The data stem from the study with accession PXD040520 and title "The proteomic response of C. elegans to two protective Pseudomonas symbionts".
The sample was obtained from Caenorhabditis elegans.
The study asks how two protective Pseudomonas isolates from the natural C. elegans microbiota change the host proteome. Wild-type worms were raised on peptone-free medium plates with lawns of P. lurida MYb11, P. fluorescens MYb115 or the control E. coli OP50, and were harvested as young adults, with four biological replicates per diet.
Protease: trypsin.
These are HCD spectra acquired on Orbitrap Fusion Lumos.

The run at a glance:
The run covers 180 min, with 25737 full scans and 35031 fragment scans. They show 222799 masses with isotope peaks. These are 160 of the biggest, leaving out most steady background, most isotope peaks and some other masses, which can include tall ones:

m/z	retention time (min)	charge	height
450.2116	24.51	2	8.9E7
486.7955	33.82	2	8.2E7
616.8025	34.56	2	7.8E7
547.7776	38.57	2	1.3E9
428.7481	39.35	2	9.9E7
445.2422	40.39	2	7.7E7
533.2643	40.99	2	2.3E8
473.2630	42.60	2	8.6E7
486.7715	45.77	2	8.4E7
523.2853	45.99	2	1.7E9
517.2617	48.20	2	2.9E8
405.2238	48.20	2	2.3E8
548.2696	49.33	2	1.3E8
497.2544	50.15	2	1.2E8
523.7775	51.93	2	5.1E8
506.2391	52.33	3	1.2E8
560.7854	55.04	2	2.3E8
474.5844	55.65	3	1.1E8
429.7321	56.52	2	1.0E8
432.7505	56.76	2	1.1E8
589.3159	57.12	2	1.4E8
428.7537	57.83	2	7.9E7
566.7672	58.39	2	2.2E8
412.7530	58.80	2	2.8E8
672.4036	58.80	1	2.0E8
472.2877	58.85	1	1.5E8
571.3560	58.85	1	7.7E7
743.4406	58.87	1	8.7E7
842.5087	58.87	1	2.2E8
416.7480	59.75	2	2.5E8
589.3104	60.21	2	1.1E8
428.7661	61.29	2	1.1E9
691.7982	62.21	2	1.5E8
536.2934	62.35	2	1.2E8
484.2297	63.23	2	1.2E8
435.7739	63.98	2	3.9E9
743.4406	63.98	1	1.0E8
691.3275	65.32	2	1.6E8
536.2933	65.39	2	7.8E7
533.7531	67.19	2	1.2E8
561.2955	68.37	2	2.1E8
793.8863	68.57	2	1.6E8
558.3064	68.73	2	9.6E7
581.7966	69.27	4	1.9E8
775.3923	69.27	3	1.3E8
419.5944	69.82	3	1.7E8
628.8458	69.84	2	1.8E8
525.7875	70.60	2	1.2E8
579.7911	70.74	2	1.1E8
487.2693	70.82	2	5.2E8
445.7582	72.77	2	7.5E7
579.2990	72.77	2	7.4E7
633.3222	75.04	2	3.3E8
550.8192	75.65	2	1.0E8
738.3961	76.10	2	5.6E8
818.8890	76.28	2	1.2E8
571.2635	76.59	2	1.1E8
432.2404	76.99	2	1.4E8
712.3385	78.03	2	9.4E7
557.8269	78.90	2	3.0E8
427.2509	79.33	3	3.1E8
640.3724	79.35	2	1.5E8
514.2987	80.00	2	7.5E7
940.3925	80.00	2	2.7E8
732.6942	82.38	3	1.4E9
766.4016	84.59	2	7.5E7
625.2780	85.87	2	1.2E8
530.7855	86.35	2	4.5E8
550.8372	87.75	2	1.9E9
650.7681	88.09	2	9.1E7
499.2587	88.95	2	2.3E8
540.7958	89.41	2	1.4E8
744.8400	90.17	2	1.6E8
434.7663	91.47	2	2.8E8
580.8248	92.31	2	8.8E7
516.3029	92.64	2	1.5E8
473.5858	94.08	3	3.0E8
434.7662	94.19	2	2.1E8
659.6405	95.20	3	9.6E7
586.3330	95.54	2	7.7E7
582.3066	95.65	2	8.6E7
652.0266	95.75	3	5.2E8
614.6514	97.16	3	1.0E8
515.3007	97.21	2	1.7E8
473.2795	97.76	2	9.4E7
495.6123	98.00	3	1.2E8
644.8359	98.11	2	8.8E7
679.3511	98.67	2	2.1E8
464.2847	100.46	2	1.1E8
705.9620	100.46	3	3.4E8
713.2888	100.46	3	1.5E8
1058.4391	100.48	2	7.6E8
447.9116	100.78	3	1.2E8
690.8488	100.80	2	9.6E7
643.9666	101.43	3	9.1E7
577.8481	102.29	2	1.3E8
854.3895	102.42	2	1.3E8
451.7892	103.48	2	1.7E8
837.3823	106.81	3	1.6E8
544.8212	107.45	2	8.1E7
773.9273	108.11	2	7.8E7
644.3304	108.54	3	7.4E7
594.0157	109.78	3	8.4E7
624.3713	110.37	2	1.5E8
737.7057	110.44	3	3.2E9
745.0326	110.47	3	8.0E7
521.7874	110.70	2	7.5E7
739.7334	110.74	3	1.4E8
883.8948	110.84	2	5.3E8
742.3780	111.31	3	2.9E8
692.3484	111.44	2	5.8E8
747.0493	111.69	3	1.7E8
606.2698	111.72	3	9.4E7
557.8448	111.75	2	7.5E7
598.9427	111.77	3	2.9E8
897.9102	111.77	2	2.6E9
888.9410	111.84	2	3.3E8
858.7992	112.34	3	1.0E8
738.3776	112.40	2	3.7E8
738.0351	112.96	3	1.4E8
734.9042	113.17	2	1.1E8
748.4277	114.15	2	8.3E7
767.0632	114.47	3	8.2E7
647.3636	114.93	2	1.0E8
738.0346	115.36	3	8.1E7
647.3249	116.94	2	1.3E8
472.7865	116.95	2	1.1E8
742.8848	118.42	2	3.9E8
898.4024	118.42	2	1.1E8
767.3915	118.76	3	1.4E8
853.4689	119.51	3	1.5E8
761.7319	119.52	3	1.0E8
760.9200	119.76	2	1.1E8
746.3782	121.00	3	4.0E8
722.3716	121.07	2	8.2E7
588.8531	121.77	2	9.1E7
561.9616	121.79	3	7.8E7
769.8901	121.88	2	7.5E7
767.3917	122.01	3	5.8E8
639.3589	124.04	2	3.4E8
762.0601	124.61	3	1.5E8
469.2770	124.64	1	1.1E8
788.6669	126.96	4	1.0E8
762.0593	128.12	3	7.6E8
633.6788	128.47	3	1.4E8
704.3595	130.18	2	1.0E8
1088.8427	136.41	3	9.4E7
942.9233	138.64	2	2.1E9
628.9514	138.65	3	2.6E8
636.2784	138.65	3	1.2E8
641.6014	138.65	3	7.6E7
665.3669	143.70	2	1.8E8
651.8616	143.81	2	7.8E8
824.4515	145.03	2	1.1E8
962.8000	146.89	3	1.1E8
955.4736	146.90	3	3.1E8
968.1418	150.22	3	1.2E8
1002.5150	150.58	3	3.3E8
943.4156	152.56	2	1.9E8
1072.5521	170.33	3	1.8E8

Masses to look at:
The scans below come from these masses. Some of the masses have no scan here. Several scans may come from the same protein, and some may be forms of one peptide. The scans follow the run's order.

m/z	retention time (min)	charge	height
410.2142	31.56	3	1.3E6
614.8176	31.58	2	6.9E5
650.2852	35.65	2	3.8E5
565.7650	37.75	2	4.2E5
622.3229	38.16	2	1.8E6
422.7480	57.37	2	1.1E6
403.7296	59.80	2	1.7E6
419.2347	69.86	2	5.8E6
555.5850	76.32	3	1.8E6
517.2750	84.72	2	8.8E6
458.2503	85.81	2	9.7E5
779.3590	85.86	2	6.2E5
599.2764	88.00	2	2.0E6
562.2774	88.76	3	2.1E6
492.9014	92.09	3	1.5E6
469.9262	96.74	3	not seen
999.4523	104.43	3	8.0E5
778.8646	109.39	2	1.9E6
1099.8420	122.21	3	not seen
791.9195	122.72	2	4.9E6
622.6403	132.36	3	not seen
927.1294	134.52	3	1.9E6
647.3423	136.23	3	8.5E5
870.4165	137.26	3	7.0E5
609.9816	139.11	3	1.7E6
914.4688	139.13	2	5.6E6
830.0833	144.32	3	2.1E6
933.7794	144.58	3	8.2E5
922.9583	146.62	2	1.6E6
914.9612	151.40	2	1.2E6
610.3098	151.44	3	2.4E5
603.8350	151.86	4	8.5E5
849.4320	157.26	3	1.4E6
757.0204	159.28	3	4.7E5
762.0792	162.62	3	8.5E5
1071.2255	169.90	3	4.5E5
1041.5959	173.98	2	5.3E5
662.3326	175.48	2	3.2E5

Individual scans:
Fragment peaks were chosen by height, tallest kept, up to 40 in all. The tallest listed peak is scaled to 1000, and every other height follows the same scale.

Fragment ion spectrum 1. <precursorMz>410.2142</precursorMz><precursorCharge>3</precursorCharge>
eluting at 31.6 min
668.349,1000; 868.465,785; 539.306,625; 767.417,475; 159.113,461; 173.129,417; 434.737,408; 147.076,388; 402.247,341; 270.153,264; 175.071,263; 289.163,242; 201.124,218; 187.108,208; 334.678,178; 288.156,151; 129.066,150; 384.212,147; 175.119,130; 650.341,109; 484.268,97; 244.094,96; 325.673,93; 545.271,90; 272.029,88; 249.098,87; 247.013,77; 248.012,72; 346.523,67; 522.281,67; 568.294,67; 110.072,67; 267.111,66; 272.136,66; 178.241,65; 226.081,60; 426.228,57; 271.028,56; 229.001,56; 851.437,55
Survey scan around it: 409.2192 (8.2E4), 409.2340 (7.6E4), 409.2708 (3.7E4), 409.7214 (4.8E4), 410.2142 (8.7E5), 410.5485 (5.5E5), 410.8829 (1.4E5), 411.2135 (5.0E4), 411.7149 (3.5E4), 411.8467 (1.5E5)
Peak labels:
m/z 668.349: y(5)
m/z 868.465: y(7)
m/z 539.306: y(4)
m/z 767.417: y(6)
m/z 159.113: int. SV-CO
m/z 173.129: int. VT-CO
m/z 434.737: y(7)^2+
m/z 147.076: a(2)
m/z 402.247: y(3)
m/z 270.153: y(4)^2+
m/z 175.071: b(2)
m/z 289.163: y(2)
m/z 201.124: int. VT
m/z 187.108: int. SV
m/z 334.678: y(5)^2+
m/z 288.156: int. SVT
m/z 384.212: y(6)^2+
m/z 175.119: y(1)
m/z 650.341: y(5)-H2O
m/z 484.268: y(8)^2+
m/z 244.094: b(3)-H2O
m/z 325.673: y(5)-H2O^2+
m/z 249.098: int. EH-H2O
m/z 522.281: y(4)-NH3
m/z 110.072: immonium H
m/z 267.111: int. EH
m/z 272.136: y(2)-NH3
m/z 851.437: y(7)-NH3
Shortlist:
- SSSVTVEHINR: secure

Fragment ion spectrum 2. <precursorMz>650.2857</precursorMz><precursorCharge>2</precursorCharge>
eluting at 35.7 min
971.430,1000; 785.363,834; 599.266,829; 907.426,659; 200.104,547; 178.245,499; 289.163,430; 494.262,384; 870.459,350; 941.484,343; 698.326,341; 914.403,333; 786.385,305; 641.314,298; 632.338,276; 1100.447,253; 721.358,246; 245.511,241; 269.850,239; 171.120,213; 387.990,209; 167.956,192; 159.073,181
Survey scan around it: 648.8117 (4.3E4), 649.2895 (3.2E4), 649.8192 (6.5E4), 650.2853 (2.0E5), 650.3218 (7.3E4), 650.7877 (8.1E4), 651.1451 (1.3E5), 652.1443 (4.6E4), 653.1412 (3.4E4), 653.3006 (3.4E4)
Peak labels:
m/z 971.430: y(8)
m/z 785.363: y(6)
m/z 599.266: y(4)
m/z 907.426: y(8)-CH4SO
m/z 200.104: b(3)
m/z 289.163: y(2)
m/z 698.326: y(5)
m/z 914.403: y(7)
m/z 1100.447: y(9)
Shortlist:
- AGAEGESVYM[Oxidation]NR: secure

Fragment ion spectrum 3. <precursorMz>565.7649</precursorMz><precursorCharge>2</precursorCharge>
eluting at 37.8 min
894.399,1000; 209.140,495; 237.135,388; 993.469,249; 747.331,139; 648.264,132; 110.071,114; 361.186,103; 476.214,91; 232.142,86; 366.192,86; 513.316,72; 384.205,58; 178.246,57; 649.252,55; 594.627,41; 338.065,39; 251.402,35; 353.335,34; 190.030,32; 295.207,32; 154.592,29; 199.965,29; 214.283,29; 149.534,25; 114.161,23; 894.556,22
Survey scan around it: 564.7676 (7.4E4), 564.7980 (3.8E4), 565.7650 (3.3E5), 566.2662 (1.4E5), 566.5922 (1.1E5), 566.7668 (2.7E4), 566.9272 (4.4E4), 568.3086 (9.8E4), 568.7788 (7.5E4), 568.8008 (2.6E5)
Peak labels:
m/z 894.399: y(8)
m/z 209.140: a(2)
m/z 237.135: b(2)
m/z 993.469: y(9)
m/z 747.331: y(7)
m/z 648.264: y(6)
m/z 110.071: immonium H
m/z 361.186: y(3)
m/z 476.214: y(4)
m/z 232.142: y(2)
m/z 366.192: b(3)-H2O
m/z 384.205: b(3)
Shortlist:
- HVFVGDDEGR: secure

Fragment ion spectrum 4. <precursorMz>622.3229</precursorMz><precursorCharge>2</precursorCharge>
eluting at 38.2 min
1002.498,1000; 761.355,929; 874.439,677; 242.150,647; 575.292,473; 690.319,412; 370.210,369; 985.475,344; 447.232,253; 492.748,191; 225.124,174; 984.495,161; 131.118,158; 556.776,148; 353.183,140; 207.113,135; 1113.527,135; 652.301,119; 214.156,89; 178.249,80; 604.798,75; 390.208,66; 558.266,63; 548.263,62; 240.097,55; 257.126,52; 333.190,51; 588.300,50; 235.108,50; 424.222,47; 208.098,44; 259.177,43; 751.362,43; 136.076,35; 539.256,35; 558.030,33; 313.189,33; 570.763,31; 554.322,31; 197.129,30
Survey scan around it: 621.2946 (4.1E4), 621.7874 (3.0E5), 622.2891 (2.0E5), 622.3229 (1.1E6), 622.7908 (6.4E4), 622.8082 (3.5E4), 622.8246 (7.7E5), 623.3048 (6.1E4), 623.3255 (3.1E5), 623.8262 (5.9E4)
Peak labels:
m/z 1002.498: y(10)
m/z 761.355: y(8)
m/z 874.439: y(9)
m/z 242.150: b(2)
m/z 575.292: y(6)
m/z 690.319: y(7)
m/z 370.210: b(3)
m/z 985.475: y(10)-NH3
m/z 447.232: y(5)
m/z 492.748: y(10)-H2O^2+
m/z 225.124: b(2)-NH3
m/z 984.495: y(10)-H2O
m/z 556.776: y(11)-H2O^2+
m/z 353.183: b(3)-NH3
m/z 1113.527: y(11)-NH3
m/z 214.156: a(2)
m/z 390.208: y(4)
m/z 558.266: y(6)-NH3
m/z 257.126: int. QQ
m/z 333.190: y(3)
m/z 313.189: int. QLA
Shortlist:
- LQQLADQGGTGR: secure

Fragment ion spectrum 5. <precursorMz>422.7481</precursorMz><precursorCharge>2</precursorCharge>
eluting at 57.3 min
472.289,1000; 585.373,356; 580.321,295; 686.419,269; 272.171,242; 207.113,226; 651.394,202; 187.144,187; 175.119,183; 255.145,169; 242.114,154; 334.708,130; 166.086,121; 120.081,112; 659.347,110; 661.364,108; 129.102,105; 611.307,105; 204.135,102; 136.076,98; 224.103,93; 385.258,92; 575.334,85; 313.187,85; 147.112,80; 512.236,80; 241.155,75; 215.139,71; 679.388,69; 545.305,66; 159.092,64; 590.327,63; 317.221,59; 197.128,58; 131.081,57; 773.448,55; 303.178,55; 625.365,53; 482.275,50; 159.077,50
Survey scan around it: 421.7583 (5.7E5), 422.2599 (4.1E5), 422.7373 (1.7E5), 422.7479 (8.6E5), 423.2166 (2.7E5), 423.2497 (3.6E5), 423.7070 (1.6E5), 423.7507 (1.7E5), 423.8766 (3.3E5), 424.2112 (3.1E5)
Peak labels:
m/z 472.289: y(4)
m/z 585.373: y(5)
m/z 686.419: y(6)
m/z 272.171: y(2)
m/z 187.144: int. TL-CO
m/z 175.119: y(1)
m/z 255.145: y(2)-NH3
m/z 242.114: b(3)-H2O
m/z 334.708: y(6)-H2O^2+
m/z 385.258: y(3)
m/z 215.139: int. TL
m/z 197.128: int. TL-H2O
m/z 131.081: a(2)
m/z 773.448: y(7)
m/z 159.077: b(2)
Shortlist:
- ASTLSIPR: secure

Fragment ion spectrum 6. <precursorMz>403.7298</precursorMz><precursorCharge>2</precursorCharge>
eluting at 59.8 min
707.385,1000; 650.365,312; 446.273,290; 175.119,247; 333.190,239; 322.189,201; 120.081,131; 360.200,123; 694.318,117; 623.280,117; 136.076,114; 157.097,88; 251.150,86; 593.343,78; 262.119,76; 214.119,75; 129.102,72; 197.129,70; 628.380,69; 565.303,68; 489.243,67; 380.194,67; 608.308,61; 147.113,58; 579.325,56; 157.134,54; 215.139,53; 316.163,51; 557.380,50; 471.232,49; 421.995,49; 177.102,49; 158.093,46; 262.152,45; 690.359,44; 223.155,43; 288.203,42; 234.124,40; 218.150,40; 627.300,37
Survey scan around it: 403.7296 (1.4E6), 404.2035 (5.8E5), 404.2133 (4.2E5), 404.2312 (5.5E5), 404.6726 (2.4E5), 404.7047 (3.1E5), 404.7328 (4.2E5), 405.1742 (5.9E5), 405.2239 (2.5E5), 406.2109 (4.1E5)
Peak labels:
m/z 707.385: y(7)
m/z 650.365: y(6)
m/z 446.273: y(4)
m/z 175.119: y(1)
m/z 333.190: y(3)
m/z 120.081: immonium F
m/z 157.097: b(2)
m/z 593.343: y(5)
m/z 262.119: int. GGF
m/z 214.119: b(3)
m/z 129.102: a(2)
m/z 316.163: y(3)-NH3
m/z 158.093: y(1)-NH3
m/z 262.152: y(2)
m/z 690.359: y(7)-NH3
Shortlist:
- VGGFLASR: secure
Probable second peptide in the scan: LHELDLENAR, charge 3, m/z 403.88; its peaks: b(2) 251.150, y(3) 360.200, b(3) 380.194, y(4) 489.243, b(5) 608.308

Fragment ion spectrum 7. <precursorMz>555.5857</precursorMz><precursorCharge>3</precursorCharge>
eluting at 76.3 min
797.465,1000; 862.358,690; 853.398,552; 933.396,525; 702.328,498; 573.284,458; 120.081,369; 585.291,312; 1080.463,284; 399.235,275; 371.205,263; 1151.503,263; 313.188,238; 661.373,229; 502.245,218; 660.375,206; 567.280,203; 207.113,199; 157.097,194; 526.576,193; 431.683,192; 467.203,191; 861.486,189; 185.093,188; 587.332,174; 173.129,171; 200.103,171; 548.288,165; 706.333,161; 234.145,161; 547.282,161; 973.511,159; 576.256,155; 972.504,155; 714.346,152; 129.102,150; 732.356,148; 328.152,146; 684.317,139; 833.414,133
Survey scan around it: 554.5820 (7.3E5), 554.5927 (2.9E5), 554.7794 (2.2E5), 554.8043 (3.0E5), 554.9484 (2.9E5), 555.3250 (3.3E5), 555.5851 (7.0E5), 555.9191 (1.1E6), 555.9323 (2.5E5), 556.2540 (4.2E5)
Peak labels:
m/z 862.358: y(7)
m/z 933.396: y(8)
m/z 702.328: y(6)
m/z 573.284: y(5)
m/z 120.081: immonium F
m/z 585.291: b(6)
m/z 1080.463: y(9)
m/z 371.205: y(3)
m/z 1151.503: y(10)
m/z 502.245: y(4)
m/z 567.280: b(6)-H2O
m/z 157.097: a(2)
m/z 526.576: y(14)^3+
m/z 431.683: y(7)^2+
m/z 467.203: y(8)^2+
m/z 185.093: b(2)
m/z 234.145: y(2)
m/z 576.256: y(10)^2+
m/z 714.346: b(7)-H2O
m/z 129.102: y(1)-H2O
m/z 732.356: b(7)
m/z 328.152: int. PET
m/z 684.317: y(6)-H2O
Shortlist:
- SPETVAFAC[Carbamidomethyl]EAMHSK: secure

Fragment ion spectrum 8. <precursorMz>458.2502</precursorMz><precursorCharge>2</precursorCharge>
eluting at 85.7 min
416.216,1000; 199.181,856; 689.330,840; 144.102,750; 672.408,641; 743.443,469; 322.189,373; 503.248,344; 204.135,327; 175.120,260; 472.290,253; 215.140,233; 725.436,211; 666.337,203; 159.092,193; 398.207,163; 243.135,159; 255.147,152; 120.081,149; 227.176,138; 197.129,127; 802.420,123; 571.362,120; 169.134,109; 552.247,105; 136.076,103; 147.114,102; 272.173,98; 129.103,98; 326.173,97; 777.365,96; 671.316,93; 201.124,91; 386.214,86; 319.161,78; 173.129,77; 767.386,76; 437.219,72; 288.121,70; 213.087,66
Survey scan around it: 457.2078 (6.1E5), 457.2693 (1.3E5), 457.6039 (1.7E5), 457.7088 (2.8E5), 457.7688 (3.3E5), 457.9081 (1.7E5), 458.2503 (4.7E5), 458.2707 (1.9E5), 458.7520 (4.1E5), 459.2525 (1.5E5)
Peak labels:
m/z 416.216: y(4)
m/z 199.181: a(2)
m/z 689.330: y(6)
m/z 503.248: y(5)
m/z 204.135: y(2)
m/z 159.092: immonium W
m/z 398.207: y(4)-H2O
m/z 227.176: b(2)
m/z 802.420: y(7)
m/z 147.114: y(1)
m/z 129.103: y(1)-H2O
m/z 671.316: y(6)-H2O
m/z 319.161: y(3)
m/z 213.087: int. PD
Shortlist:
- LIWSPDGK: secure

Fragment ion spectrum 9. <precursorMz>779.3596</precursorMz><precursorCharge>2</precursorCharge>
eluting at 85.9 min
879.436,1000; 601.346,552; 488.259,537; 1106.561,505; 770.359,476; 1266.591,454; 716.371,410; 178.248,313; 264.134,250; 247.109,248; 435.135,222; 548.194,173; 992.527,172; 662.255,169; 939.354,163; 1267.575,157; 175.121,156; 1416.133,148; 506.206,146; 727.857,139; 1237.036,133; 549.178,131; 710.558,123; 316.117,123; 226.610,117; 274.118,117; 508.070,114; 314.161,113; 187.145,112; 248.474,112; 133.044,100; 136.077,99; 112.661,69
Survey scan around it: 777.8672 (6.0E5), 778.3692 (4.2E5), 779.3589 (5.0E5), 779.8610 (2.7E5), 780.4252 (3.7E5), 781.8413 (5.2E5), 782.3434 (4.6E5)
Peak labels:
m/z 879.436: y(7)
m/z 601.346: y(5)
m/z 488.259: y(4)
m/z 1106.561: y(9)
m/z 770.359: prec-H2O^2+
m/z 1266.591: y(10)
m/z 716.371: y(6)
m/z 264.134: a(2)
m/z 435.135: b(3)-NH3
m/z 548.194: b(4)-H2O
m/z 992.527: y(8)
m/z 662.255: b(5)-NH3
m/z 175.121: y(1)
m/z 549.178: b(4)-NH3
m/z 274.118: b(2)-H2O
m/z 133.044: immonium C(cam)
m/z 136.077: immonium Y
Shortlist:
- QYC[Carbamidomethyl]NIYDIGQQR: secure

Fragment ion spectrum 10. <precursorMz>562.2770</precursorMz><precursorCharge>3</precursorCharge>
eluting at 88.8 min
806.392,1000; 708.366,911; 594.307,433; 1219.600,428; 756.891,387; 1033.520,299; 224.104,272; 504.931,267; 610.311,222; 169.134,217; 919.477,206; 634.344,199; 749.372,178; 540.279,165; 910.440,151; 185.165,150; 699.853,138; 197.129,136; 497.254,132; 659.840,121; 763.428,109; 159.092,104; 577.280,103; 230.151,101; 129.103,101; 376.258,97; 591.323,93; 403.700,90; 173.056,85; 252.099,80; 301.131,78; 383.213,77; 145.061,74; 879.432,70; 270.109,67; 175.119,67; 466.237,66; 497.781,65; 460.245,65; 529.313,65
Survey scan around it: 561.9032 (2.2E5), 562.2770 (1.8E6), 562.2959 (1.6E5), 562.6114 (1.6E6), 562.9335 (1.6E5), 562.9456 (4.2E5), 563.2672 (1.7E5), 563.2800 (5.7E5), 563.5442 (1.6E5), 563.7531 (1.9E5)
Peak labels:
m/z 806.392: y(7)
m/z 708.366: y(12)^2+
m/z 594.307: int. PPVWN
m/z 1219.600: y(10)
m/z 756.891: y(13)^2+
m/z 1033.520: y(9)
m/z 504.931: y(13)^3+
m/z 169.134: int. PV-CO
m/z 919.477: y(8)
m/z 634.344: y(5)
m/z 749.372: y(6)
m/z 699.853: y(12)-NH3^2+
m/z 197.129: int. PV
m/z 497.254: int. PVWN
m/z 659.840: y(11)^2+
m/z 159.092: immonium W
m/z 230.151: int. TK
m/z 129.103: y(1)-H2O
m/z 376.258: y(3)
m/z 403.700: y(7)^2+
m/z 173.056: b(2)
m/z 252.099: b(3)-H2O
m/z 301.131: int. WN
m/z 145.061: a(2)
m/z 879.432: b(8)
m/z 270.109: b(3)
m/z 466.237: b(5)
m/z 460.245: y(8)^2+
Shortlist:
- DGPPVWNIGDEETKK: secure

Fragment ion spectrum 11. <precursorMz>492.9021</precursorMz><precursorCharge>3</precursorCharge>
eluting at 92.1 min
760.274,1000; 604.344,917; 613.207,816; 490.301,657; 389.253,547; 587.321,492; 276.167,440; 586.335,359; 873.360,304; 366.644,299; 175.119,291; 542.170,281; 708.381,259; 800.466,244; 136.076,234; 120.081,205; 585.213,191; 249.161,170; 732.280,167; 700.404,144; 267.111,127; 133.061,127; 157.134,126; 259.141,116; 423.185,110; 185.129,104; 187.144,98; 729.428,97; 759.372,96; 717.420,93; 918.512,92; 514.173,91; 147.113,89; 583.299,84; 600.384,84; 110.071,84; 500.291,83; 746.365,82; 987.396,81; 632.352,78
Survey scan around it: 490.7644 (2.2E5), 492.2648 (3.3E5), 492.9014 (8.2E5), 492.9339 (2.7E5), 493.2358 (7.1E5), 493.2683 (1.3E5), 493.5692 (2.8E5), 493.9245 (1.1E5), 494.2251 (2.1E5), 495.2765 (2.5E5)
Peak labels:
m/z 760.274: b(6)
m/z 604.344: y(5)
m/z 613.207: b(5)
m/z 490.301: y(4)
m/z 389.253: y(3)
m/z 587.321: y(5)-NH3
m/z 276.167: y(2)
m/z 586.335: y(5)-H2O
m/z 873.360: b(7)
m/z 175.119: y(1)
m/z 542.170: b(4)
m/z 120.081: immonium F
m/z 585.213: a(5)
m/z 732.280: a(6)
m/z 700.404: y(6)-NH3
m/z 267.111: int. EH
m/z 259.141: y(2)-NH3
m/z 918.512: y(8)-NH3
m/z 514.173: a(4)
m/z 110.071: immonium H
m/z 987.396: b(8)
Shortlist:
- DC[Carbamidomethyl]EHAFINTLTR: secure

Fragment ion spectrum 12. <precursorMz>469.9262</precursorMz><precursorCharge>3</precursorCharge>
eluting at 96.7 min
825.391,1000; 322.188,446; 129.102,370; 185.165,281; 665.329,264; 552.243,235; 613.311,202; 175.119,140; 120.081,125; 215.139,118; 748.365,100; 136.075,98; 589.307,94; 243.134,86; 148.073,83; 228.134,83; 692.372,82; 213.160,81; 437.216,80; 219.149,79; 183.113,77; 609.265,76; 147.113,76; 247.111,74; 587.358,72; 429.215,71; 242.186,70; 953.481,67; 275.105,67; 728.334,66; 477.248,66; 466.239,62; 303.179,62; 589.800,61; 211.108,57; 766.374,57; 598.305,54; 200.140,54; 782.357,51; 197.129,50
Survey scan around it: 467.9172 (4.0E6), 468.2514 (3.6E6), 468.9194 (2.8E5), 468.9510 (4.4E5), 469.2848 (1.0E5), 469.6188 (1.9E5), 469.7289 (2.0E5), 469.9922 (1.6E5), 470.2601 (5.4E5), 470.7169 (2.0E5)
Peak labels:
m/z 825.391: y(7)
m/z 185.165: a(2)
m/z 613.311: y(5)
m/z 175.119: y(1)
m/z 120.081: immonium F
m/z 215.139: int. LE-CO
m/z 136.075: immonium Y
m/z 589.307: y(10)-H2O^2+
m/z 243.134: int. LE
m/z 213.160: b(2)
m/z 242.186: int. LK
m/z 953.481: y(8)
m/z 728.334: y(6)
m/z 477.248: y(8)^2+
m/z 466.239: y(4)
m/z 303.179: y(3)
m/z 589.800: y(10)-NH3^2+
m/z 598.305: y(10)^2+
Shortlist:
- VLELKPDFYGAR: secure

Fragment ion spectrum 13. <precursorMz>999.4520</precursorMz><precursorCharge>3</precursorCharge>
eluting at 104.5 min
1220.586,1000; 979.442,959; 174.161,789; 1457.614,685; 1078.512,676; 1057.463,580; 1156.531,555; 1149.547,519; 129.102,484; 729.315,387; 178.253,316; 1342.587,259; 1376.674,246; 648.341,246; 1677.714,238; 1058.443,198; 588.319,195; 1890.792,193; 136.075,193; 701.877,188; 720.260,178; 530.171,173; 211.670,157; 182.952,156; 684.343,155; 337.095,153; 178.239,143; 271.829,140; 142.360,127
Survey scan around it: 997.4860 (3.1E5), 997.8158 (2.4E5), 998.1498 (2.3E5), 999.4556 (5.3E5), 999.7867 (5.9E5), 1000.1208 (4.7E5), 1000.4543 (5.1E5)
Peak labels:
m/z 1220.586: y(11)
m/z 979.442: y(8)
m/z 1457.614: b(14)
m/z 1078.512: y(9)
m/z 1057.463: b(10)
m/z 1156.531: b(11)
m/z 1149.547: y(10)
m/z 129.102: y(1)-H2O
m/z 729.315: b(14)^2+
m/z 1342.587: b(13)
m/z 1376.674: y(13)
m/z 648.341: y(5)
m/z 1677.714: b(16)
m/z 136.075: immonium Y
m/z 684.343: b(7)
Shortlist:
- AEQGAAREEDVGEDYGVAAVSEDC[Carbamidomethyl]EVLK: probable

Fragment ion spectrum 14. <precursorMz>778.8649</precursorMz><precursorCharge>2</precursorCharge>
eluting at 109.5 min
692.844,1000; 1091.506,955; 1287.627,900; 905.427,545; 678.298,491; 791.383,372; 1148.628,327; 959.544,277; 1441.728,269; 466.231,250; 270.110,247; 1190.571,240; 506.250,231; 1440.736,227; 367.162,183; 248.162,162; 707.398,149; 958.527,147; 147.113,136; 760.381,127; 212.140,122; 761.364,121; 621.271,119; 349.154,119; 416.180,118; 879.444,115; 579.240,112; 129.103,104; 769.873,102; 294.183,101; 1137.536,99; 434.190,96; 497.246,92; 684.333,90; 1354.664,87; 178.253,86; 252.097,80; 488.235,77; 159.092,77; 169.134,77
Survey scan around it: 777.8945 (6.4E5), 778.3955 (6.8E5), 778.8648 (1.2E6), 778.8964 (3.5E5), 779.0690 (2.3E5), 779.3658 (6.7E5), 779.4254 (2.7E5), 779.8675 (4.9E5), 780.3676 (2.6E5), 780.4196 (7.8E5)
Relative to scan 10, this peptide measures about 128.09 Da lighter. Recurring here: that scan's b(3), b(5) and b(8). Shifted by that mass: scan 10's y(3) to 248.162 (y(2) here), y(5) to 506.250 (y(4) here), y(6) to 621.271 (y(5) here), y(7) to 678.298 (y(6) here), y(8) to 791.383 (y(7) here).
Peak labels:
m/z 692.844: y(12)^2+
m/z 1091.506: y(9)
m/z 1287.627: y(11)
m/z 905.427: y(8)
m/z 678.298: y(6)
m/z 791.383: y(7)
m/z 466.231: b(5)
m/z 270.110: b(3)
m/z 1190.571: y(10)
m/z 506.250: y(4)
m/z 367.162: b(4)
m/z 248.162: y(2)
m/z 147.113: y(1)
m/z 621.271: y(5)
m/z 349.154: b(4)-H2O
m/z 879.444: b(8)
m/z 129.103: y(1)-H2O
m/z 769.873: prec-H2O^2+
m/z 294.183: int. PPV
m/z 684.333: y(12)-NH3^2+
m/z 252.097: b(3)-H2O
m/z 488.235: y(4)-H2O
m/z 159.092: immonium W
Shortlist:
- DGPPVWNIGDEETK: secure

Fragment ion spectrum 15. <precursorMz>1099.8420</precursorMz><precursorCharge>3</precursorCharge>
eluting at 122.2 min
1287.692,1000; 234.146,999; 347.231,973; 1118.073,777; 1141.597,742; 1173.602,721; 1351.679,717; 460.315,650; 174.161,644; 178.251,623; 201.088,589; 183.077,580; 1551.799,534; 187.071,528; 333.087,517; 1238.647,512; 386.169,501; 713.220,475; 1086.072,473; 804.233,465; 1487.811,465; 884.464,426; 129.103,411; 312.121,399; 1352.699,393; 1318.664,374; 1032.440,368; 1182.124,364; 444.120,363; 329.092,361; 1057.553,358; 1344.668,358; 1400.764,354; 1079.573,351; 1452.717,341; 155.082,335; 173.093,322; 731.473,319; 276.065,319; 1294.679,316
Peak labels:
m/z 1287.692: y(15)-CH4SO
m/z 234.146: y(2)
m/z 347.231: y(3)
m/z 1118.073: y(23)^2+
m/z 1173.602: y(24)-NH3^2+
m/z 1351.679: y(15)
m/z 460.315: y(4)
m/z 201.088: b(2)
m/z 183.077: b(2)-H2O
m/z 1551.799: y(17)
m/z 187.071: int. EG
m/z 333.087: int. GC[Carbamidomethyl]D
m/z 1238.647: y(25)^2+
m/z 804.233: b(7)-H2O
m/z 1487.811: y(17)-CH4SO
m/z 129.103: y(1)-H2O
m/z 312.121: b(3)-H2O
m/z 1318.664: y(26)^2+
m/z 1182.124: y(24)^2+
m/z 1079.573: y(11)
m/z 173.093: a(2)
m/z 731.473: y(7)
m/z 276.065: int. C[Carbamidomethyl]D
m/z 1294.679: y(14)
Shortlist:
- EAEGC[Carbamidomethyl]DC[Carbamidomethyl]LQGFQLTHSLGGGTGSGM[Oxidation]GTLLISK: probable

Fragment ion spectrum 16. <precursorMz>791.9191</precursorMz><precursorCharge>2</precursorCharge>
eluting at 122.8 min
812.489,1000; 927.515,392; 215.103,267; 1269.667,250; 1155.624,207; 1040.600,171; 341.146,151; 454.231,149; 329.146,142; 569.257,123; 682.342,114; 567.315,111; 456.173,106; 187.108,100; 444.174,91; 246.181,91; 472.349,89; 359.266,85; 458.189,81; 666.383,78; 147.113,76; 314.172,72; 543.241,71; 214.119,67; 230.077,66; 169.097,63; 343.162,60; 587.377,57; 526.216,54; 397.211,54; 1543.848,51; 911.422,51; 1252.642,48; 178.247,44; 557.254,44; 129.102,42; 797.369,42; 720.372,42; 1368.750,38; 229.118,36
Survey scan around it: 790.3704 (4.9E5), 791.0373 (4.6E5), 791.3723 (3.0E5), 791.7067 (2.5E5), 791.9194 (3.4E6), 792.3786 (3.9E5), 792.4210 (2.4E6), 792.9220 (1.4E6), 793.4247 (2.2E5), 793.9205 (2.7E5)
Peak labels:
m/z 812.489: y(7)
m/z 927.515: y(8)
m/z 215.103: b(2)
m/z 1269.667: y(11)
m/z 1155.624: y(10)
m/z 1040.600: y(9)
m/z 341.146: int. DPQ
m/z 454.231: int. LDPQ
m/z 329.146: int. DVN
m/z 567.315: int. PQDII
m/z 456.173: int. DPQD
m/z 187.108: a(2)
m/z 444.174: int. DVND
m/z 246.181: y(2)
m/z 472.349: y(4)
m/z 359.266: y(3)
m/z 458.189: int. NDLD
m/z 666.383: int. PQDIIV
m/z 147.113: y(1)
m/z 314.172: b(3)
m/z 543.241: b(5)
m/z 214.119: int. VN
m/z 230.077: int. ND
m/z 343.162: int. NDL
m/z 587.377: y(5)
m/z 526.216: b(5)-NH3
m/z 1252.642: y(11)-NH3
m/z 129.102: y(1)-H2O
m/z 229.118: int. DL
Shortlist:
- VDVNDLDPQDIIVK: secure

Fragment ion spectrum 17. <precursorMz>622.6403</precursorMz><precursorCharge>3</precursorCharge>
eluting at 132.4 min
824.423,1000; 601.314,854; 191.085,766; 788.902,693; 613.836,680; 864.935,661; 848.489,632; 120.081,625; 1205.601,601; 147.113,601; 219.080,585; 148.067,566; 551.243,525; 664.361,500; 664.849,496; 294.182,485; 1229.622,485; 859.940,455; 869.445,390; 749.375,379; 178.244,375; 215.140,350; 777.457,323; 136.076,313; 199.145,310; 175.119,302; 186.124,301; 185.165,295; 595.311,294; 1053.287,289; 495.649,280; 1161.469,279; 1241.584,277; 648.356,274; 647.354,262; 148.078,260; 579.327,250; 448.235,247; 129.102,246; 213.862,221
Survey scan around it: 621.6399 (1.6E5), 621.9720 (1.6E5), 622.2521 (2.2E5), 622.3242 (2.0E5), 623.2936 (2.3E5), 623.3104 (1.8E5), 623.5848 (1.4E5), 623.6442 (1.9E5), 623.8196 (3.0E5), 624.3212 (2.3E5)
Peak labels: none made
Shortlist: unassigned

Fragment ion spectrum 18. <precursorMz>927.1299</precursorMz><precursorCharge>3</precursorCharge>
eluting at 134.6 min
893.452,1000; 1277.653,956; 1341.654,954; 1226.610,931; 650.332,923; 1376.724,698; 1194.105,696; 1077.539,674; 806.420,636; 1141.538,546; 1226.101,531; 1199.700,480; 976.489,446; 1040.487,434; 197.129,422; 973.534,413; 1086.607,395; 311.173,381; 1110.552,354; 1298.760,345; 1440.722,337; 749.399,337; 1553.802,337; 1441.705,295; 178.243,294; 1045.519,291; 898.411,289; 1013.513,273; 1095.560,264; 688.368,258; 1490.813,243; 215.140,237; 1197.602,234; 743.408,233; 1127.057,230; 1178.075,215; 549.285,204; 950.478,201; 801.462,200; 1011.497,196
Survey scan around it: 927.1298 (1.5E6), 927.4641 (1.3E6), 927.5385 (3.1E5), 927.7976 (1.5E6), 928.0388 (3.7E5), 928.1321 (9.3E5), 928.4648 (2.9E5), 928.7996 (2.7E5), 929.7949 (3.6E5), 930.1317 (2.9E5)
Peak labels:
m/z 893.452: y(8)
m/z 1277.653: y(12)-CH4SO
m/z 1341.654: y(12)
m/z 1226.610: y(22)^2+ isotope
m/z 650.332: y(5)
m/z 1376.724: y(13)-CH4SO
m/z 1194.105: y(22)-CH4SO^2+
m/z 1077.539: y(10)-CH4SO
m/z 806.420: y(7)
m/z 1141.538: y(10)
m/z 1226.101: y(22)^2+
m/z 976.489: y(9)-CH4SO
m/z 1040.487: y(9)
m/z 197.129: b(2)-H2O
m/z 311.173: b(3)-H2O
m/z 1440.722: y(13)
m/z 749.399: y(6)
m/z 1553.802: y(14)
m/z 1045.519: y(19)^2+
m/z 215.140: b(2)
m/z 1127.057: y(20)^2+
m/z 549.285: y(4)
Shortlist:
- LTNPTYGDLNHLVSLTM[Oxidation]SGVTTC[Carbamidomethyl]LR: secure

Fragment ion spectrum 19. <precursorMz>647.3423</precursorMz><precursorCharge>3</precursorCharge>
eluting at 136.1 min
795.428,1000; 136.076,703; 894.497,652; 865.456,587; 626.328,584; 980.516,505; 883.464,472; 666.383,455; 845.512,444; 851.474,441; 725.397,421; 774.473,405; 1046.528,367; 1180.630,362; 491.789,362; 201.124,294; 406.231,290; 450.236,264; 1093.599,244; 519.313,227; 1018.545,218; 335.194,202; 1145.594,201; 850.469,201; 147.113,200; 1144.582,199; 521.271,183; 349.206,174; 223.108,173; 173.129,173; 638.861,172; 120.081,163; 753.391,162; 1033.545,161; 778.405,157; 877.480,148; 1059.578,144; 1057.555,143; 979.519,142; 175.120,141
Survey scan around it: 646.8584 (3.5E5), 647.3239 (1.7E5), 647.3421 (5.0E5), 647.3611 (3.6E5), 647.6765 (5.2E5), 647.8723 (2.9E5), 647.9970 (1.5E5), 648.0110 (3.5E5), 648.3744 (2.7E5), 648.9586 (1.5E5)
Peak labels:
m/z 795.428: y(7)
m/z 136.076: immonium Y
m/z 894.497: y(8)
m/z 865.456: b(9)-H2O
m/z 626.328: b(6)
m/z 883.464: b(9)
m/z 666.383: y(6)
m/z 725.397: b(7)
m/z 1046.528: b(10)
m/z 406.231: y(4)
m/z 519.313: y(5)
m/z 335.194: y(3)
m/z 1145.594: b(11)
m/z 147.113: y(1)
m/z 1144.582: y(10)
m/z 120.081: immonium F
m/z 778.405: y(7)-NH3
m/z 877.480: y(8)-NH3
m/z 1057.555: y(9)
Shortlist:
- LGRPSDVASYVEFLASTK: secure

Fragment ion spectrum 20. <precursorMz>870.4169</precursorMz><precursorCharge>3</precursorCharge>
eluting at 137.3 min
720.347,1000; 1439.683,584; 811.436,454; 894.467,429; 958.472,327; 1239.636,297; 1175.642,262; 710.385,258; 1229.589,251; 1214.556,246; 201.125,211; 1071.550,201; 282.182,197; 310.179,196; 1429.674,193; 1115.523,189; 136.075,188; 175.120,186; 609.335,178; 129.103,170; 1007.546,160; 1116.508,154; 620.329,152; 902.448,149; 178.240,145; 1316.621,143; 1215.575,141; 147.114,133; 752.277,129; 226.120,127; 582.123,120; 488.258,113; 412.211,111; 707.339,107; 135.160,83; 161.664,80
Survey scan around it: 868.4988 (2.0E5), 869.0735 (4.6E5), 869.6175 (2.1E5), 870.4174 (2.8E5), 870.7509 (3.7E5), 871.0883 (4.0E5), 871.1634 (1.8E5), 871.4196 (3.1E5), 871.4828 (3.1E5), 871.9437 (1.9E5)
Peak labels:
m/z 811.436: y(7)
m/z 894.467: y(8)-CH4SO
m/z 958.472: y(8)
m/z 1239.636: y(11)
m/z 1175.642: y(11)-CH4SO
m/z 710.385: y(6)
m/z 1071.550: y(9)
m/z 282.182: int. PAL
m/z 136.075: immonium Y
m/z 175.120: y(1)
m/z 609.335: y(5)
m/z 620.329: y(11)^2+
m/z 488.258: b(5)-H2O
Shortlist:
- STGFLIC[Carbamidomethyl]NFQSDPALM[Oxidation]TTTYAVR: probable

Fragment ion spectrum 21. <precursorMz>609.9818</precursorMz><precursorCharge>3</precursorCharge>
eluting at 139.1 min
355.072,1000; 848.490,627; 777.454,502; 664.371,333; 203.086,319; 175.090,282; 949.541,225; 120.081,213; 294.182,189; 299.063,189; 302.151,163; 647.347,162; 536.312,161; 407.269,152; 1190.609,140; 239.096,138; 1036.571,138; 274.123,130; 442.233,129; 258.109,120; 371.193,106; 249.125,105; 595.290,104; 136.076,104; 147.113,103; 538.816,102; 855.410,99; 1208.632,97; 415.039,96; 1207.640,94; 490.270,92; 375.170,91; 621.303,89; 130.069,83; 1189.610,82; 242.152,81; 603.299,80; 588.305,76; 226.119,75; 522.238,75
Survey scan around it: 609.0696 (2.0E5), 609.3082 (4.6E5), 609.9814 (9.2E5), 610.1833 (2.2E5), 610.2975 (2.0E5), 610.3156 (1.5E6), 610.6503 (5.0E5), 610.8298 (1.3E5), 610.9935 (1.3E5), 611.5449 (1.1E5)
Peak labels:
m/z 848.490: y(7)
m/z 777.454: y(6)
m/z 664.371: y(5)
m/z 203.086: b(2)
m/z 175.090: a(2)
m/z 949.541: y(8)
m/z 120.081: immonium F
m/z 294.182: y(2)
m/z 647.347: y(5)-NH3
m/z 536.312: y(4)
m/z 407.269: y(3)
m/z 1190.609: y(11)-NH3
m/z 1036.571: y(9)
m/z 274.123: b(3)
m/z 442.233: int. AIQE
m/z 258.109: int. QE
m/z 371.193: int. IQE
m/z 249.125: int. TF
m/z 147.113: y(1)
m/z 1207.640: y(11)
m/z 375.170: b(4)
m/z 621.303: b(6)
m/z 1189.610: y(11)-H2O
m/z 242.152: int. IQ
m/z 603.299: b(6)-H2O
m/z 522.238: b(5)
Shortlist:
- MAATFVGNSTAIQELFK: secure

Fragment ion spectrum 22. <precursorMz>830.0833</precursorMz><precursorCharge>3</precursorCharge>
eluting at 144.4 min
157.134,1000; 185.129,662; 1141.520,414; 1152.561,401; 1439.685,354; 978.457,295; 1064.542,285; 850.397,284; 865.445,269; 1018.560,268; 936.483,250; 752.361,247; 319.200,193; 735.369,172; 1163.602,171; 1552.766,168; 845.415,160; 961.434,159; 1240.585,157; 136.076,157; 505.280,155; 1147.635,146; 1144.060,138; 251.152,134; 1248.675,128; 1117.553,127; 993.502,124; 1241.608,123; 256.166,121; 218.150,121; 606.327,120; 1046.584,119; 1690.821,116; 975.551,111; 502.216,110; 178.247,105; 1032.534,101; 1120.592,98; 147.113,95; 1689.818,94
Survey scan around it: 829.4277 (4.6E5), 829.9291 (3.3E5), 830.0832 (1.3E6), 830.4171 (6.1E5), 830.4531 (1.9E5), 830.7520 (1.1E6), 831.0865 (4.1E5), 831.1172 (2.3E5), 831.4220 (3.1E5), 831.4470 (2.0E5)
Peak labels:
m/z 157.134: a(2)
m/z 185.129: b(2)
m/z 1141.520: y(9)
m/z 1152.561: y(20)^2+
m/z 1439.685: y(12)
m/z 978.457: y(8)
m/z 850.397: y(7)
m/z 936.483: b(9)
m/z 319.200: y(3)
m/z 735.369: y(6)
m/z 1552.766: y(13)
m/z 845.415: y(14)^2+
m/z 961.434: y(8)-NH3
m/z 1240.585: y(10)
m/z 136.076: immonium Y
m/z 505.280: y(4)
m/z 1144.060: y(20)-NH3^2+
m/z 251.152: int. LH
m/z 1248.675: b(12)
m/z 256.166: b(3)
m/z 218.150: y(2)
m/z 606.327: y(5)
m/z 1690.821: y(14) isotope
m/z 1120.592: b(11)
m/z 147.113: y(1)
m/z 1689.818: y(14)
Shortlist:
- AIASDDLLHLAQVYQDETWTAK: secure

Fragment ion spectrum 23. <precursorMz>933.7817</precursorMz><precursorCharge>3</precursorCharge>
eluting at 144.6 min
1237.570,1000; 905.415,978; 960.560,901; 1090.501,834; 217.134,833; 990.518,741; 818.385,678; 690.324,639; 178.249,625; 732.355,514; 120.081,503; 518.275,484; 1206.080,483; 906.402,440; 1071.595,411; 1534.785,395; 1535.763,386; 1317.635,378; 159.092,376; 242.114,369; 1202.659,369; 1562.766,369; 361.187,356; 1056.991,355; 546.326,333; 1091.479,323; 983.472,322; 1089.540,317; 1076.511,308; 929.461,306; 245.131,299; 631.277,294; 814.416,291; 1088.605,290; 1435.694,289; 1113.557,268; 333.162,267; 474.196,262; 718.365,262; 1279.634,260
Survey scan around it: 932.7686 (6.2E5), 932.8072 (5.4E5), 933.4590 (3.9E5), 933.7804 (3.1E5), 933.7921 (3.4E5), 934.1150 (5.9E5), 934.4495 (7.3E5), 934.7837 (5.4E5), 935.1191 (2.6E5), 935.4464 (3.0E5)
Peak labels:
m/z 1237.570: y(12)
m/z 905.415: y(9)
m/z 1090.501: y(11)
m/z 217.134: int. PF-CO
m/z 990.518: b(9)
m/z 818.385: y(8)
m/z 690.324: y(6)
m/z 732.355: b(13)^2+
m/z 120.081: immonium F
m/z 518.275: y(4)
m/z 1206.080: y(22)^2+
m/z 1534.785: a(14)
m/z 159.092: immonium W
m/z 242.114: b(3)
m/z 1562.766: b(14)
m/z 361.187: int. NFV
m/z 1056.991: y(19)^2+
m/z 983.472: y(18)^2+
m/z 245.131: int. PF
m/z 1113.557: y(20)^2+
m/z 1279.634: y(23)^2+
Shortlist:
- SGPFGQLFRPDNFVFGQSGAGN[Deamidated]NWAK: probable

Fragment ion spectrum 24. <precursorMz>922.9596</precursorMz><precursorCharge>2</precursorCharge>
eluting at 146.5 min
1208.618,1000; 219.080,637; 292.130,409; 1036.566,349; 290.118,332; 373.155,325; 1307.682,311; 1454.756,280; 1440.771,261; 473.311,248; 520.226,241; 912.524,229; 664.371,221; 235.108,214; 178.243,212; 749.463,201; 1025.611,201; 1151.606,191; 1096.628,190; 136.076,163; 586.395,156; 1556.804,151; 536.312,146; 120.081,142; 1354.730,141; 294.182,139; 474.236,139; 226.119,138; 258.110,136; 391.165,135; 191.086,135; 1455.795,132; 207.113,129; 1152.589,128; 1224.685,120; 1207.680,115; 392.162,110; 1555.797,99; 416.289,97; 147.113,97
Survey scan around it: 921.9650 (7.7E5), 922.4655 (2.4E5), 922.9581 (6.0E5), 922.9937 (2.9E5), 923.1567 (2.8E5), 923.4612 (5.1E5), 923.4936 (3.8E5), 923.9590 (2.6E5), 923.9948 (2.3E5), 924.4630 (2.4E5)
Against scan 21, this peptide measures about 16.98 Da heavier. The peaks in common include scan 21's y(1), y(2), y(4), y(5) and y(9).
Peak labels:
m/z 1208.618: y(11)
m/z 219.080: b(2)
m/z 1036.566: y(9)
m/z 290.118: b(3)
m/z 373.155: b(4)-H2O
m/z 1307.682: y(12)
m/z 1454.756: y(13)
m/z 520.226: b(5)-H2O
m/z 664.371: y(5)
m/z 1151.606: y(10)
m/z 1556.804: y(14) isotope
m/z 536.312: y(4)
m/z 120.081: immonium F
m/z 294.182: y(2)
m/z 474.236: b(5)-CH4SO
m/z 226.119: b(3)-CH4SO
m/z 258.110: int. QE
m/z 391.165: b(4)
m/z 191.086: a(2)
m/z 1555.797: y(14)
m/z 147.113: y(1)
Shortlist:
- M[Oxidation]AATFVGN[Deamidated]STAIQELFK: secure

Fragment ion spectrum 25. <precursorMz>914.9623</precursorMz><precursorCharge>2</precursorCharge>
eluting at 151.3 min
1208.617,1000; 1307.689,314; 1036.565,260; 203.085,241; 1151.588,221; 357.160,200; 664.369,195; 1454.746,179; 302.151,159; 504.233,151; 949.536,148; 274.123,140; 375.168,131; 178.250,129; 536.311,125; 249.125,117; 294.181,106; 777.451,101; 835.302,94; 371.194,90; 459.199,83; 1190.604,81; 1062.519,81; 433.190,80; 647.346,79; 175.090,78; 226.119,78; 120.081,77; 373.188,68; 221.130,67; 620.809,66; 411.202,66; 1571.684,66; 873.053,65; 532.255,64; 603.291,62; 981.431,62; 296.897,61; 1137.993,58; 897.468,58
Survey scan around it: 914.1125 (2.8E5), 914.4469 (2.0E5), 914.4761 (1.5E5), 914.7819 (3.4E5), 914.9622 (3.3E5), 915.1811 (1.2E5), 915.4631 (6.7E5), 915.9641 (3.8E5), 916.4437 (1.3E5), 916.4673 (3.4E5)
Compared with scan 21, this peptide measures about 0.99 Da heavier. The peaks in common include scan 21's b(3), b(4), y(2), y(4), y(5), y(6), y(8) and y(9). Shifted by that mass: scan 21's y(11) to 1208.617.
Peak labels:
m/z 1208.617: y(11)
m/z 1307.689: y(12)
m/z 1036.565: y(9)
m/z 203.085: b(2)
m/z 1151.588: y(10)
m/z 357.160: b(4)-H2O
m/z 664.369: y(5)
m/z 1454.746: y(13)
m/z 504.233: b(5)-H2O
m/z 949.536: y(8)
m/z 274.123: b(3)
m/z 375.168: b(4)
m/z 536.311: y(4)
m/z 249.125: int. TF
m/z 294.181: y(2)
m/z 777.451: y(6)
m/z 371.194: int. IQE
m/z 1190.604: y(11)-H2O
m/z 647.346: y(5)-NH3
m/z 175.090: a(2)
m/z 120.081: immonium F
m/z 221.130: int. TF-CO
m/z 603.291: b(6)-H2O
m/z 981.431: b(10)
Shortlist:
- MAATFVGN[Deamidated]STAIQELFK: secure

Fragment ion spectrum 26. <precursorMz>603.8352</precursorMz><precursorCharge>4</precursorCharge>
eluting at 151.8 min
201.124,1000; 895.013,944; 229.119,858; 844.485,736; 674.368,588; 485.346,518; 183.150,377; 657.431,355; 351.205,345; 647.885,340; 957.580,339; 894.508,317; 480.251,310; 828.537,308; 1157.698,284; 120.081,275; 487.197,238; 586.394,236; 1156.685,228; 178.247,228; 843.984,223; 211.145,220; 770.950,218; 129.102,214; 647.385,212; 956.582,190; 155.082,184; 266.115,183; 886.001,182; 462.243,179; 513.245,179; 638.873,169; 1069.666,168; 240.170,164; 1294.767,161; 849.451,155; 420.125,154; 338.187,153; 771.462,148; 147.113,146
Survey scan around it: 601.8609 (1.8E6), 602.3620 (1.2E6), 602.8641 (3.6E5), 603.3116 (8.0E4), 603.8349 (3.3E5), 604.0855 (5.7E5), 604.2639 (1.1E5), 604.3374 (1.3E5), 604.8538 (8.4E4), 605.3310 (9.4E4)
Peak labels:
m/z 201.124: a(2)
m/z 229.119: b(2)
m/z 485.346: y(4)
m/z 183.150: int. PI-CO
m/z 657.431: y(6)
m/z 894.508: y(16)^2+
m/z 120.081: immonium F
m/z 586.394: y(5)
m/z 843.984: y(15)^2+
m/z 211.145: int. PI
m/z 129.102: y(1)-H2O
m/z 647.385: y(12)^2+
m/z 956.582: y(9)
m/z 155.082: int. GP
m/z 886.001: y(16)-NH3^2+
m/z 638.873: y(12)-NH3^2+
m/z 1069.666: y(10)
m/z 147.113: y(1)
Shortlist:
- VEEGPITFFVHSIEGIATPLKK: secure

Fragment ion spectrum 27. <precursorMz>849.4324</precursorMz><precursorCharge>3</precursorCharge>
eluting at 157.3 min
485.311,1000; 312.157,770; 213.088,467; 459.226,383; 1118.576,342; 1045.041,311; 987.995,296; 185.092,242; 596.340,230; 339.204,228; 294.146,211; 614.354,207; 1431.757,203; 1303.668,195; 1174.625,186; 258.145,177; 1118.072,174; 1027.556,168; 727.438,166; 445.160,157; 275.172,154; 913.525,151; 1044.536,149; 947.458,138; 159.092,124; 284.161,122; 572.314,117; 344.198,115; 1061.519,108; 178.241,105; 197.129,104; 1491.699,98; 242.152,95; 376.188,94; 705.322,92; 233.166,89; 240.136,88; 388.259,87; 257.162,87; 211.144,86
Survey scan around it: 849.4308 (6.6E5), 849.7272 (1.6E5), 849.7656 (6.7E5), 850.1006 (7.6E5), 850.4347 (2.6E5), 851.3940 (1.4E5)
Peak labels:
m/z 485.311: y(4)
m/z 312.157: b(3)
m/z 213.088: b(2)
m/z 459.226: b(4)
m/z 1118.576: y(18)^2+ isotope
m/z 1045.041: y(17)^2+ isotope
m/z 987.995: y(16)^2+
m/z 185.092: a(2)
m/z 596.340: y(5)-H2O
m/z 339.204: int. PLQ
m/z 294.146: b(3)-H2O
m/z 614.354: y(5)
m/z 1431.757: y(11)
m/z 1303.668: y(10)
m/z 1174.625: y(9)
m/z 258.145: y(2)-NH3
m/z 1118.072: y(18)^2+
m/z 1027.556: y(8)
m/z 727.438: y(6)
m/z 445.160: int. DVDD
m/z 275.172: y(2)
m/z 913.525: y(7)
m/z 1044.536: y(17)^2+
m/z 159.092: immonium W
m/z 284.161: a(3)
m/z 572.314: b(5)
m/z 344.198: int. PVF
m/z 197.129: int. PV
m/z 242.152: int. LQ
m/z 376.188: int. FID
m/z 388.259: y(3)
m/z 257.162: y(2)-H2O
m/z 211.144: int. PL
Shortlist:
- DPVFIDVDDVKEFNWIEPLQK: secure

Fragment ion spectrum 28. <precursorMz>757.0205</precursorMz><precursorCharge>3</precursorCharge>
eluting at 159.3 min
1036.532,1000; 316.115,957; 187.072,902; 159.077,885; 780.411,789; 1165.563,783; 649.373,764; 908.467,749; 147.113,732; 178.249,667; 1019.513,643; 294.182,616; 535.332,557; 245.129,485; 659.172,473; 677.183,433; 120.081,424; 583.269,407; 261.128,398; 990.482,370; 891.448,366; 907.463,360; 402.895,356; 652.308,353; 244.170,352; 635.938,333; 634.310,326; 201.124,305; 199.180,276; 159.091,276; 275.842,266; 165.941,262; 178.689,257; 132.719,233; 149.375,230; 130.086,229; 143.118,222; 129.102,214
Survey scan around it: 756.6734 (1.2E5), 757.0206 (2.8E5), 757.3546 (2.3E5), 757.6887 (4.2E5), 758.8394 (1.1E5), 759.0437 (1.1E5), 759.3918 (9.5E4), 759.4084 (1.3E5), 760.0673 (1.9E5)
Peak labels:
m/z 1036.532: y(8)
m/z 316.115: b(3)
m/z 187.072: b(2)
m/z 159.077: a(2)
m/z 780.411: y(6)
m/z 1165.563: y(9)
m/z 649.373: y(5)
m/z 908.467: y(7)
m/z 147.113: y(1)
m/z 1019.513: y(8)-NH3
m/z 294.182: y(2)
m/z 535.332: y(4)
m/z 120.081: immonium F
m/z 261.128: int. M[Oxidation]L
m/z 891.448: y(7)-NH3
m/z 130.086: y(1)-NH3
m/z 129.102: y(1)-H2O
Shortlist:
- DAELNTAEM[Oxidation]LEQQMNQLFK: secure

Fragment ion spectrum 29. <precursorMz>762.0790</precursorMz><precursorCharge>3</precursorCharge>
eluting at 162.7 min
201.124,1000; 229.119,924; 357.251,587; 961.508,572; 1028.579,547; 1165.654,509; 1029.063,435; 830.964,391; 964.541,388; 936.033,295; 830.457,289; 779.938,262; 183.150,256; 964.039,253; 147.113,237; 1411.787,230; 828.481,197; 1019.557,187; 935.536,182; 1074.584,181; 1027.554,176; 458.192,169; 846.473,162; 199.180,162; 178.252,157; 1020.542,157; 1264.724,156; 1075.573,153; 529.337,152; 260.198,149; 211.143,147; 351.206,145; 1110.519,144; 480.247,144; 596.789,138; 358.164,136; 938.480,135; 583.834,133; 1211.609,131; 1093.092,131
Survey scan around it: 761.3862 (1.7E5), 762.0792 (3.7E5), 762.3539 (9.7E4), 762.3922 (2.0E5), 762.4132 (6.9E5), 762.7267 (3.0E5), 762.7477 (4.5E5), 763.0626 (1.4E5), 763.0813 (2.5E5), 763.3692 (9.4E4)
Against scan 26, the neutral mass is about 128.10 Da lighter. The peaks in common include scan 26's b(2) and y(1). Shifted by that mass, divided by the ion's charge: scan 26's y(4) to 357.251 (y(3) here), y(6) to 529.337 (y(5) here), y(9) to 828.481 (y(8) here), y(15)^2+ to 779.938 (y(14)^2+ here), y(16)^2+ to 830.457 (y(15)^2+ here).
Peak labels:
m/z 201.124: a(2)
m/z 229.119: b(2)
m/z 357.251: y(3)
m/z 1028.579: y(10)
m/z 1165.654: y(11)
m/z 830.964: y(15)^2+ isotope
m/z 964.541: y(18)^2+ isotope
m/z 936.033: y(17)^2+ isotope
m/z 830.457: y(15)^2+
m/z 779.938: y(14)^2+
m/z 183.150: int. PI-CO
m/z 964.039: y(18)^2+
m/z 147.113: y(1)
m/z 1411.787: y(13)
m/z 828.481: y(8)
m/z 1019.557: y(19)-H2O^2+
m/z 935.536: y(17)^2+
m/z 1264.724: y(12)
m/z 529.337: y(5)
m/z 260.198: y(2)
m/z 211.143: int. PI
m/z 358.164: b(3)
m/z 1093.092: y(20)^2+
Shortlist:
- VEEGPITFFVHSIEGIATPLK: secure

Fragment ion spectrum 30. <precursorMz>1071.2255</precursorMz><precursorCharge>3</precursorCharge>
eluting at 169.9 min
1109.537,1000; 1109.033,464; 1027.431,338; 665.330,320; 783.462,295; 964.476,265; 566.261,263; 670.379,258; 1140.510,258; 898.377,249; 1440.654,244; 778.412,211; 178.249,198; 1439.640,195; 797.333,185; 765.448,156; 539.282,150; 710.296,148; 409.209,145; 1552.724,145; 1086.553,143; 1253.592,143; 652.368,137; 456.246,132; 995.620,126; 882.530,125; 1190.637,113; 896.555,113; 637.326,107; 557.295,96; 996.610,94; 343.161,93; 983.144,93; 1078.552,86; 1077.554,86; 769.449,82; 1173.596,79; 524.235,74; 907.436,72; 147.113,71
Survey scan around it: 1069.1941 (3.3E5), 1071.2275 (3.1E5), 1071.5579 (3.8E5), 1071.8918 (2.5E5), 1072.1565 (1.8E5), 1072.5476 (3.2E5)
Peak labels:
m/z 1109.537: y(20)^2+ isotope
m/z 1109.033: y(20)^2+
m/z 1027.431: y(9)
m/z 665.330: int. PPQNEV
m/z 783.462: b(8)
m/z 566.261: int. PPQNE
m/z 670.379: b(7)
m/z 1140.510: y(10)
m/z 898.377: y(8)
m/z 1440.654: y(13) isotope
m/z 1439.640: y(13)
m/z 797.333: y(7)
m/z 765.448: b(8)-H2O
m/z 539.282: b(6)-H2O
m/z 710.296: y(6)
m/z 409.209: y(3)
m/z 1552.724: y(14)
m/z 1253.592: y(11)
m/z 652.368: b(7)-H2O
m/z 456.246: b(5)
m/z 995.620: b(10)
m/z 896.555: b(9)
m/z 557.295: b(6)
m/z 343.161: int. NEV
m/z 524.235: y(4)
m/z 147.113: y(1)
Shortlist:
- LGGLDTLIIVPPQNEVLGEIIETSGEDFDK: secure

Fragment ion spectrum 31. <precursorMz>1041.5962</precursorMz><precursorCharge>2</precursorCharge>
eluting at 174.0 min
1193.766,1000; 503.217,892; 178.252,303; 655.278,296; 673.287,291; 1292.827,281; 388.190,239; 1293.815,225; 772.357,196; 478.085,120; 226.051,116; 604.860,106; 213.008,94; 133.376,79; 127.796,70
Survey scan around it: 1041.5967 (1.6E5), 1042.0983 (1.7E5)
Peak labels:
m/z 1193.766: y(12)
m/z 503.217: b(4)
m/z 673.287: b(6)-H2O
m/z 1292.827: y(13)
m/z 388.190: b(3)
m/z 772.357: b(7)-H2O
Shortlist:
- [Gln->pyro-Glu]-QYLDSTVVPILLQGLGALAK: uncertain

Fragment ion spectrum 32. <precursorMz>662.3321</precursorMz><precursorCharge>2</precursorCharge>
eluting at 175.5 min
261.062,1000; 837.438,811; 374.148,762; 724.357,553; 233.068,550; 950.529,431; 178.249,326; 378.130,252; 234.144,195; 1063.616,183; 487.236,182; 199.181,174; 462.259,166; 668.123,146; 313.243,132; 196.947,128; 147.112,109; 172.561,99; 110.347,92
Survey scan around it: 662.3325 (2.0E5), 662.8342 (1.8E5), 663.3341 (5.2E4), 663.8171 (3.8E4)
Peak labels: none made
Shortlist: unidentified

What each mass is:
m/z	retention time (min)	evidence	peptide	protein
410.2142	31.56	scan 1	SSSVTVEHINR	fasn-1
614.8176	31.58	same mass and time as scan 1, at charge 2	SSSVTVEHINR	fasn-1
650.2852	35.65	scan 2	AGAEGESVYM[Oxidation]NR	dyci-1
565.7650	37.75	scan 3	HVFVGDDEGR	dyci-1
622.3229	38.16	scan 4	LQQLADQGGTGR	fasn-1
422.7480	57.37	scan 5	ASTLSIPR	mct-4
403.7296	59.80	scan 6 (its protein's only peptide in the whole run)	VGGFLASR	eif-3.j (rests on one peptide)
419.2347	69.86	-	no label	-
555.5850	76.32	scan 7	SPETVAFAC[Carbamidomethyl]EAMHSK	fasn-1
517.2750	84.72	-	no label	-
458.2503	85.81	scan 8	LIWSPDGK	dyci-1
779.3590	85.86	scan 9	QYC[Carbamidomethyl]NIYDIGQQR	asp-12
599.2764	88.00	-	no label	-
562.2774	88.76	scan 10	DGPPVWNIGDEETKK	fasn-1
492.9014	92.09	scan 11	DC[Carbamidomethyl]EHAFINTLTR	fasn-1
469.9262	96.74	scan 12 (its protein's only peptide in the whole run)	VLELKPDFYGAR	dnj-7 (rests on one peptide)
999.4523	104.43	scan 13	AEQGAAREEDVGEDYGVAAVSEDC[Carbamidomethyl]EVLK	fasn-1
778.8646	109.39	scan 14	DGPPVWNIGDEETK	fasn-1
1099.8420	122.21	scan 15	EAEGC[Carbamidomethyl]DC[Carbamidomethyl]LQGFQLTHSLGGGTGSGM[Oxidation]GTLLISK	tbb-2
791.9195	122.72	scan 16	VDVNDLDPQDIIVK	fasn-1
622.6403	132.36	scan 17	no label	-
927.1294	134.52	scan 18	LTNPTYGDLNHLVSLTM[Oxidation]SGVTTC[Carbamidomethyl]LR	tbb-2
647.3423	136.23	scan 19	LGRPSDVASYVEFLASTK	DeHydrogenases, Short chain (O61709)
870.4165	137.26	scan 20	STGFLIC[Carbamidomethyl]NFQSDPALM[Oxidation]TTTYAVR	fasn-1
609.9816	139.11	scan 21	MAATFVGNSTAIQELFK	tbb-2 (or a close relative)
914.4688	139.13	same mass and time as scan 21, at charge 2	MAATFVGNSTAIQELFK	tbb-2 (or a close relative)
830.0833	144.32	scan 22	AIASDDLLHLAQVYQDETWTAK	dyci-1
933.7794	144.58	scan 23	SGPFGQLFRPDNFVFGQSGAGN[Deamidated]NWAK	tbb-2
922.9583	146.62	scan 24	M[Oxidation]AATFVGN[Deamidated]STAIQELFK	tbb-2 (or a close relative)
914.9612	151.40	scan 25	MAATFVGN[Deamidated]STAIQELFK	tbb-2 (or a close relative)
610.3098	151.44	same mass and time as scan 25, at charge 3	MAATFVGN[Deamidated]STAIQELFK	tbb-2 (or a close relative)
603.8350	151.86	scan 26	VEEGPITFFVHSIEGIATPLKK	fasn-1
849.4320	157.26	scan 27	DPVFIDVDDVKEFNWIEPLQK	fasn-1
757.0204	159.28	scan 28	DAELNTAEM[Oxidation]LEQQMNQLFK	fasn-1
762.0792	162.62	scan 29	VEEGPITFFVHSIEGIATPLK	fasn-1
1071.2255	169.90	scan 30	LGGLDTLIIVPPQNEVLGEIIETSGEDFDK	DeHydrogenases, Short chain (O61709)
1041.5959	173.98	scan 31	[Gln->pyro-Glu]-QYLDSTVVPILLQGLGALAK (uncertain)	dpy-30, if the peptide is right
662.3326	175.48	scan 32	no label	-

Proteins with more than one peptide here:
- Scans 1, 4, 7, 10, 11, 13, 14, 16, 20, 26, 27, 28 and 29: 13 peptides of Fatty acid synthase (fasn-1, P91871). These scans cover residues 1459-1481, 1489-1509, 1566-1580, 1614-1625, 2279-2290, 2307-2325, 2328-2341, 2345-2366, 2523-2537, 2559-2586 and 2599-2609 of its 2613 residues.
- Scans 2, 3, 8 and 22: 4 peptides of WD_REPEATS_REGION domain-containing protein (dyci-1, O45087). These scans cover residues 262-283 and 574-603 of its 643 residues.
- Scans 15, 18, 21, 23, 24 and 25: 4 peptides of Tubulin beta-2 chain (tbb-2, P52275). These scans cover residues 78-103, 123-154, 217-241 and 363-379 of its 450 residues. 1 of the peptides could also come from a close relative.
- Scans 19 and 30: 2 peptides of DeHydrogenases, Short chain (CELE_R119.3, O61709). These scans cover residues 76-105 and 217-234 of its 253 residues.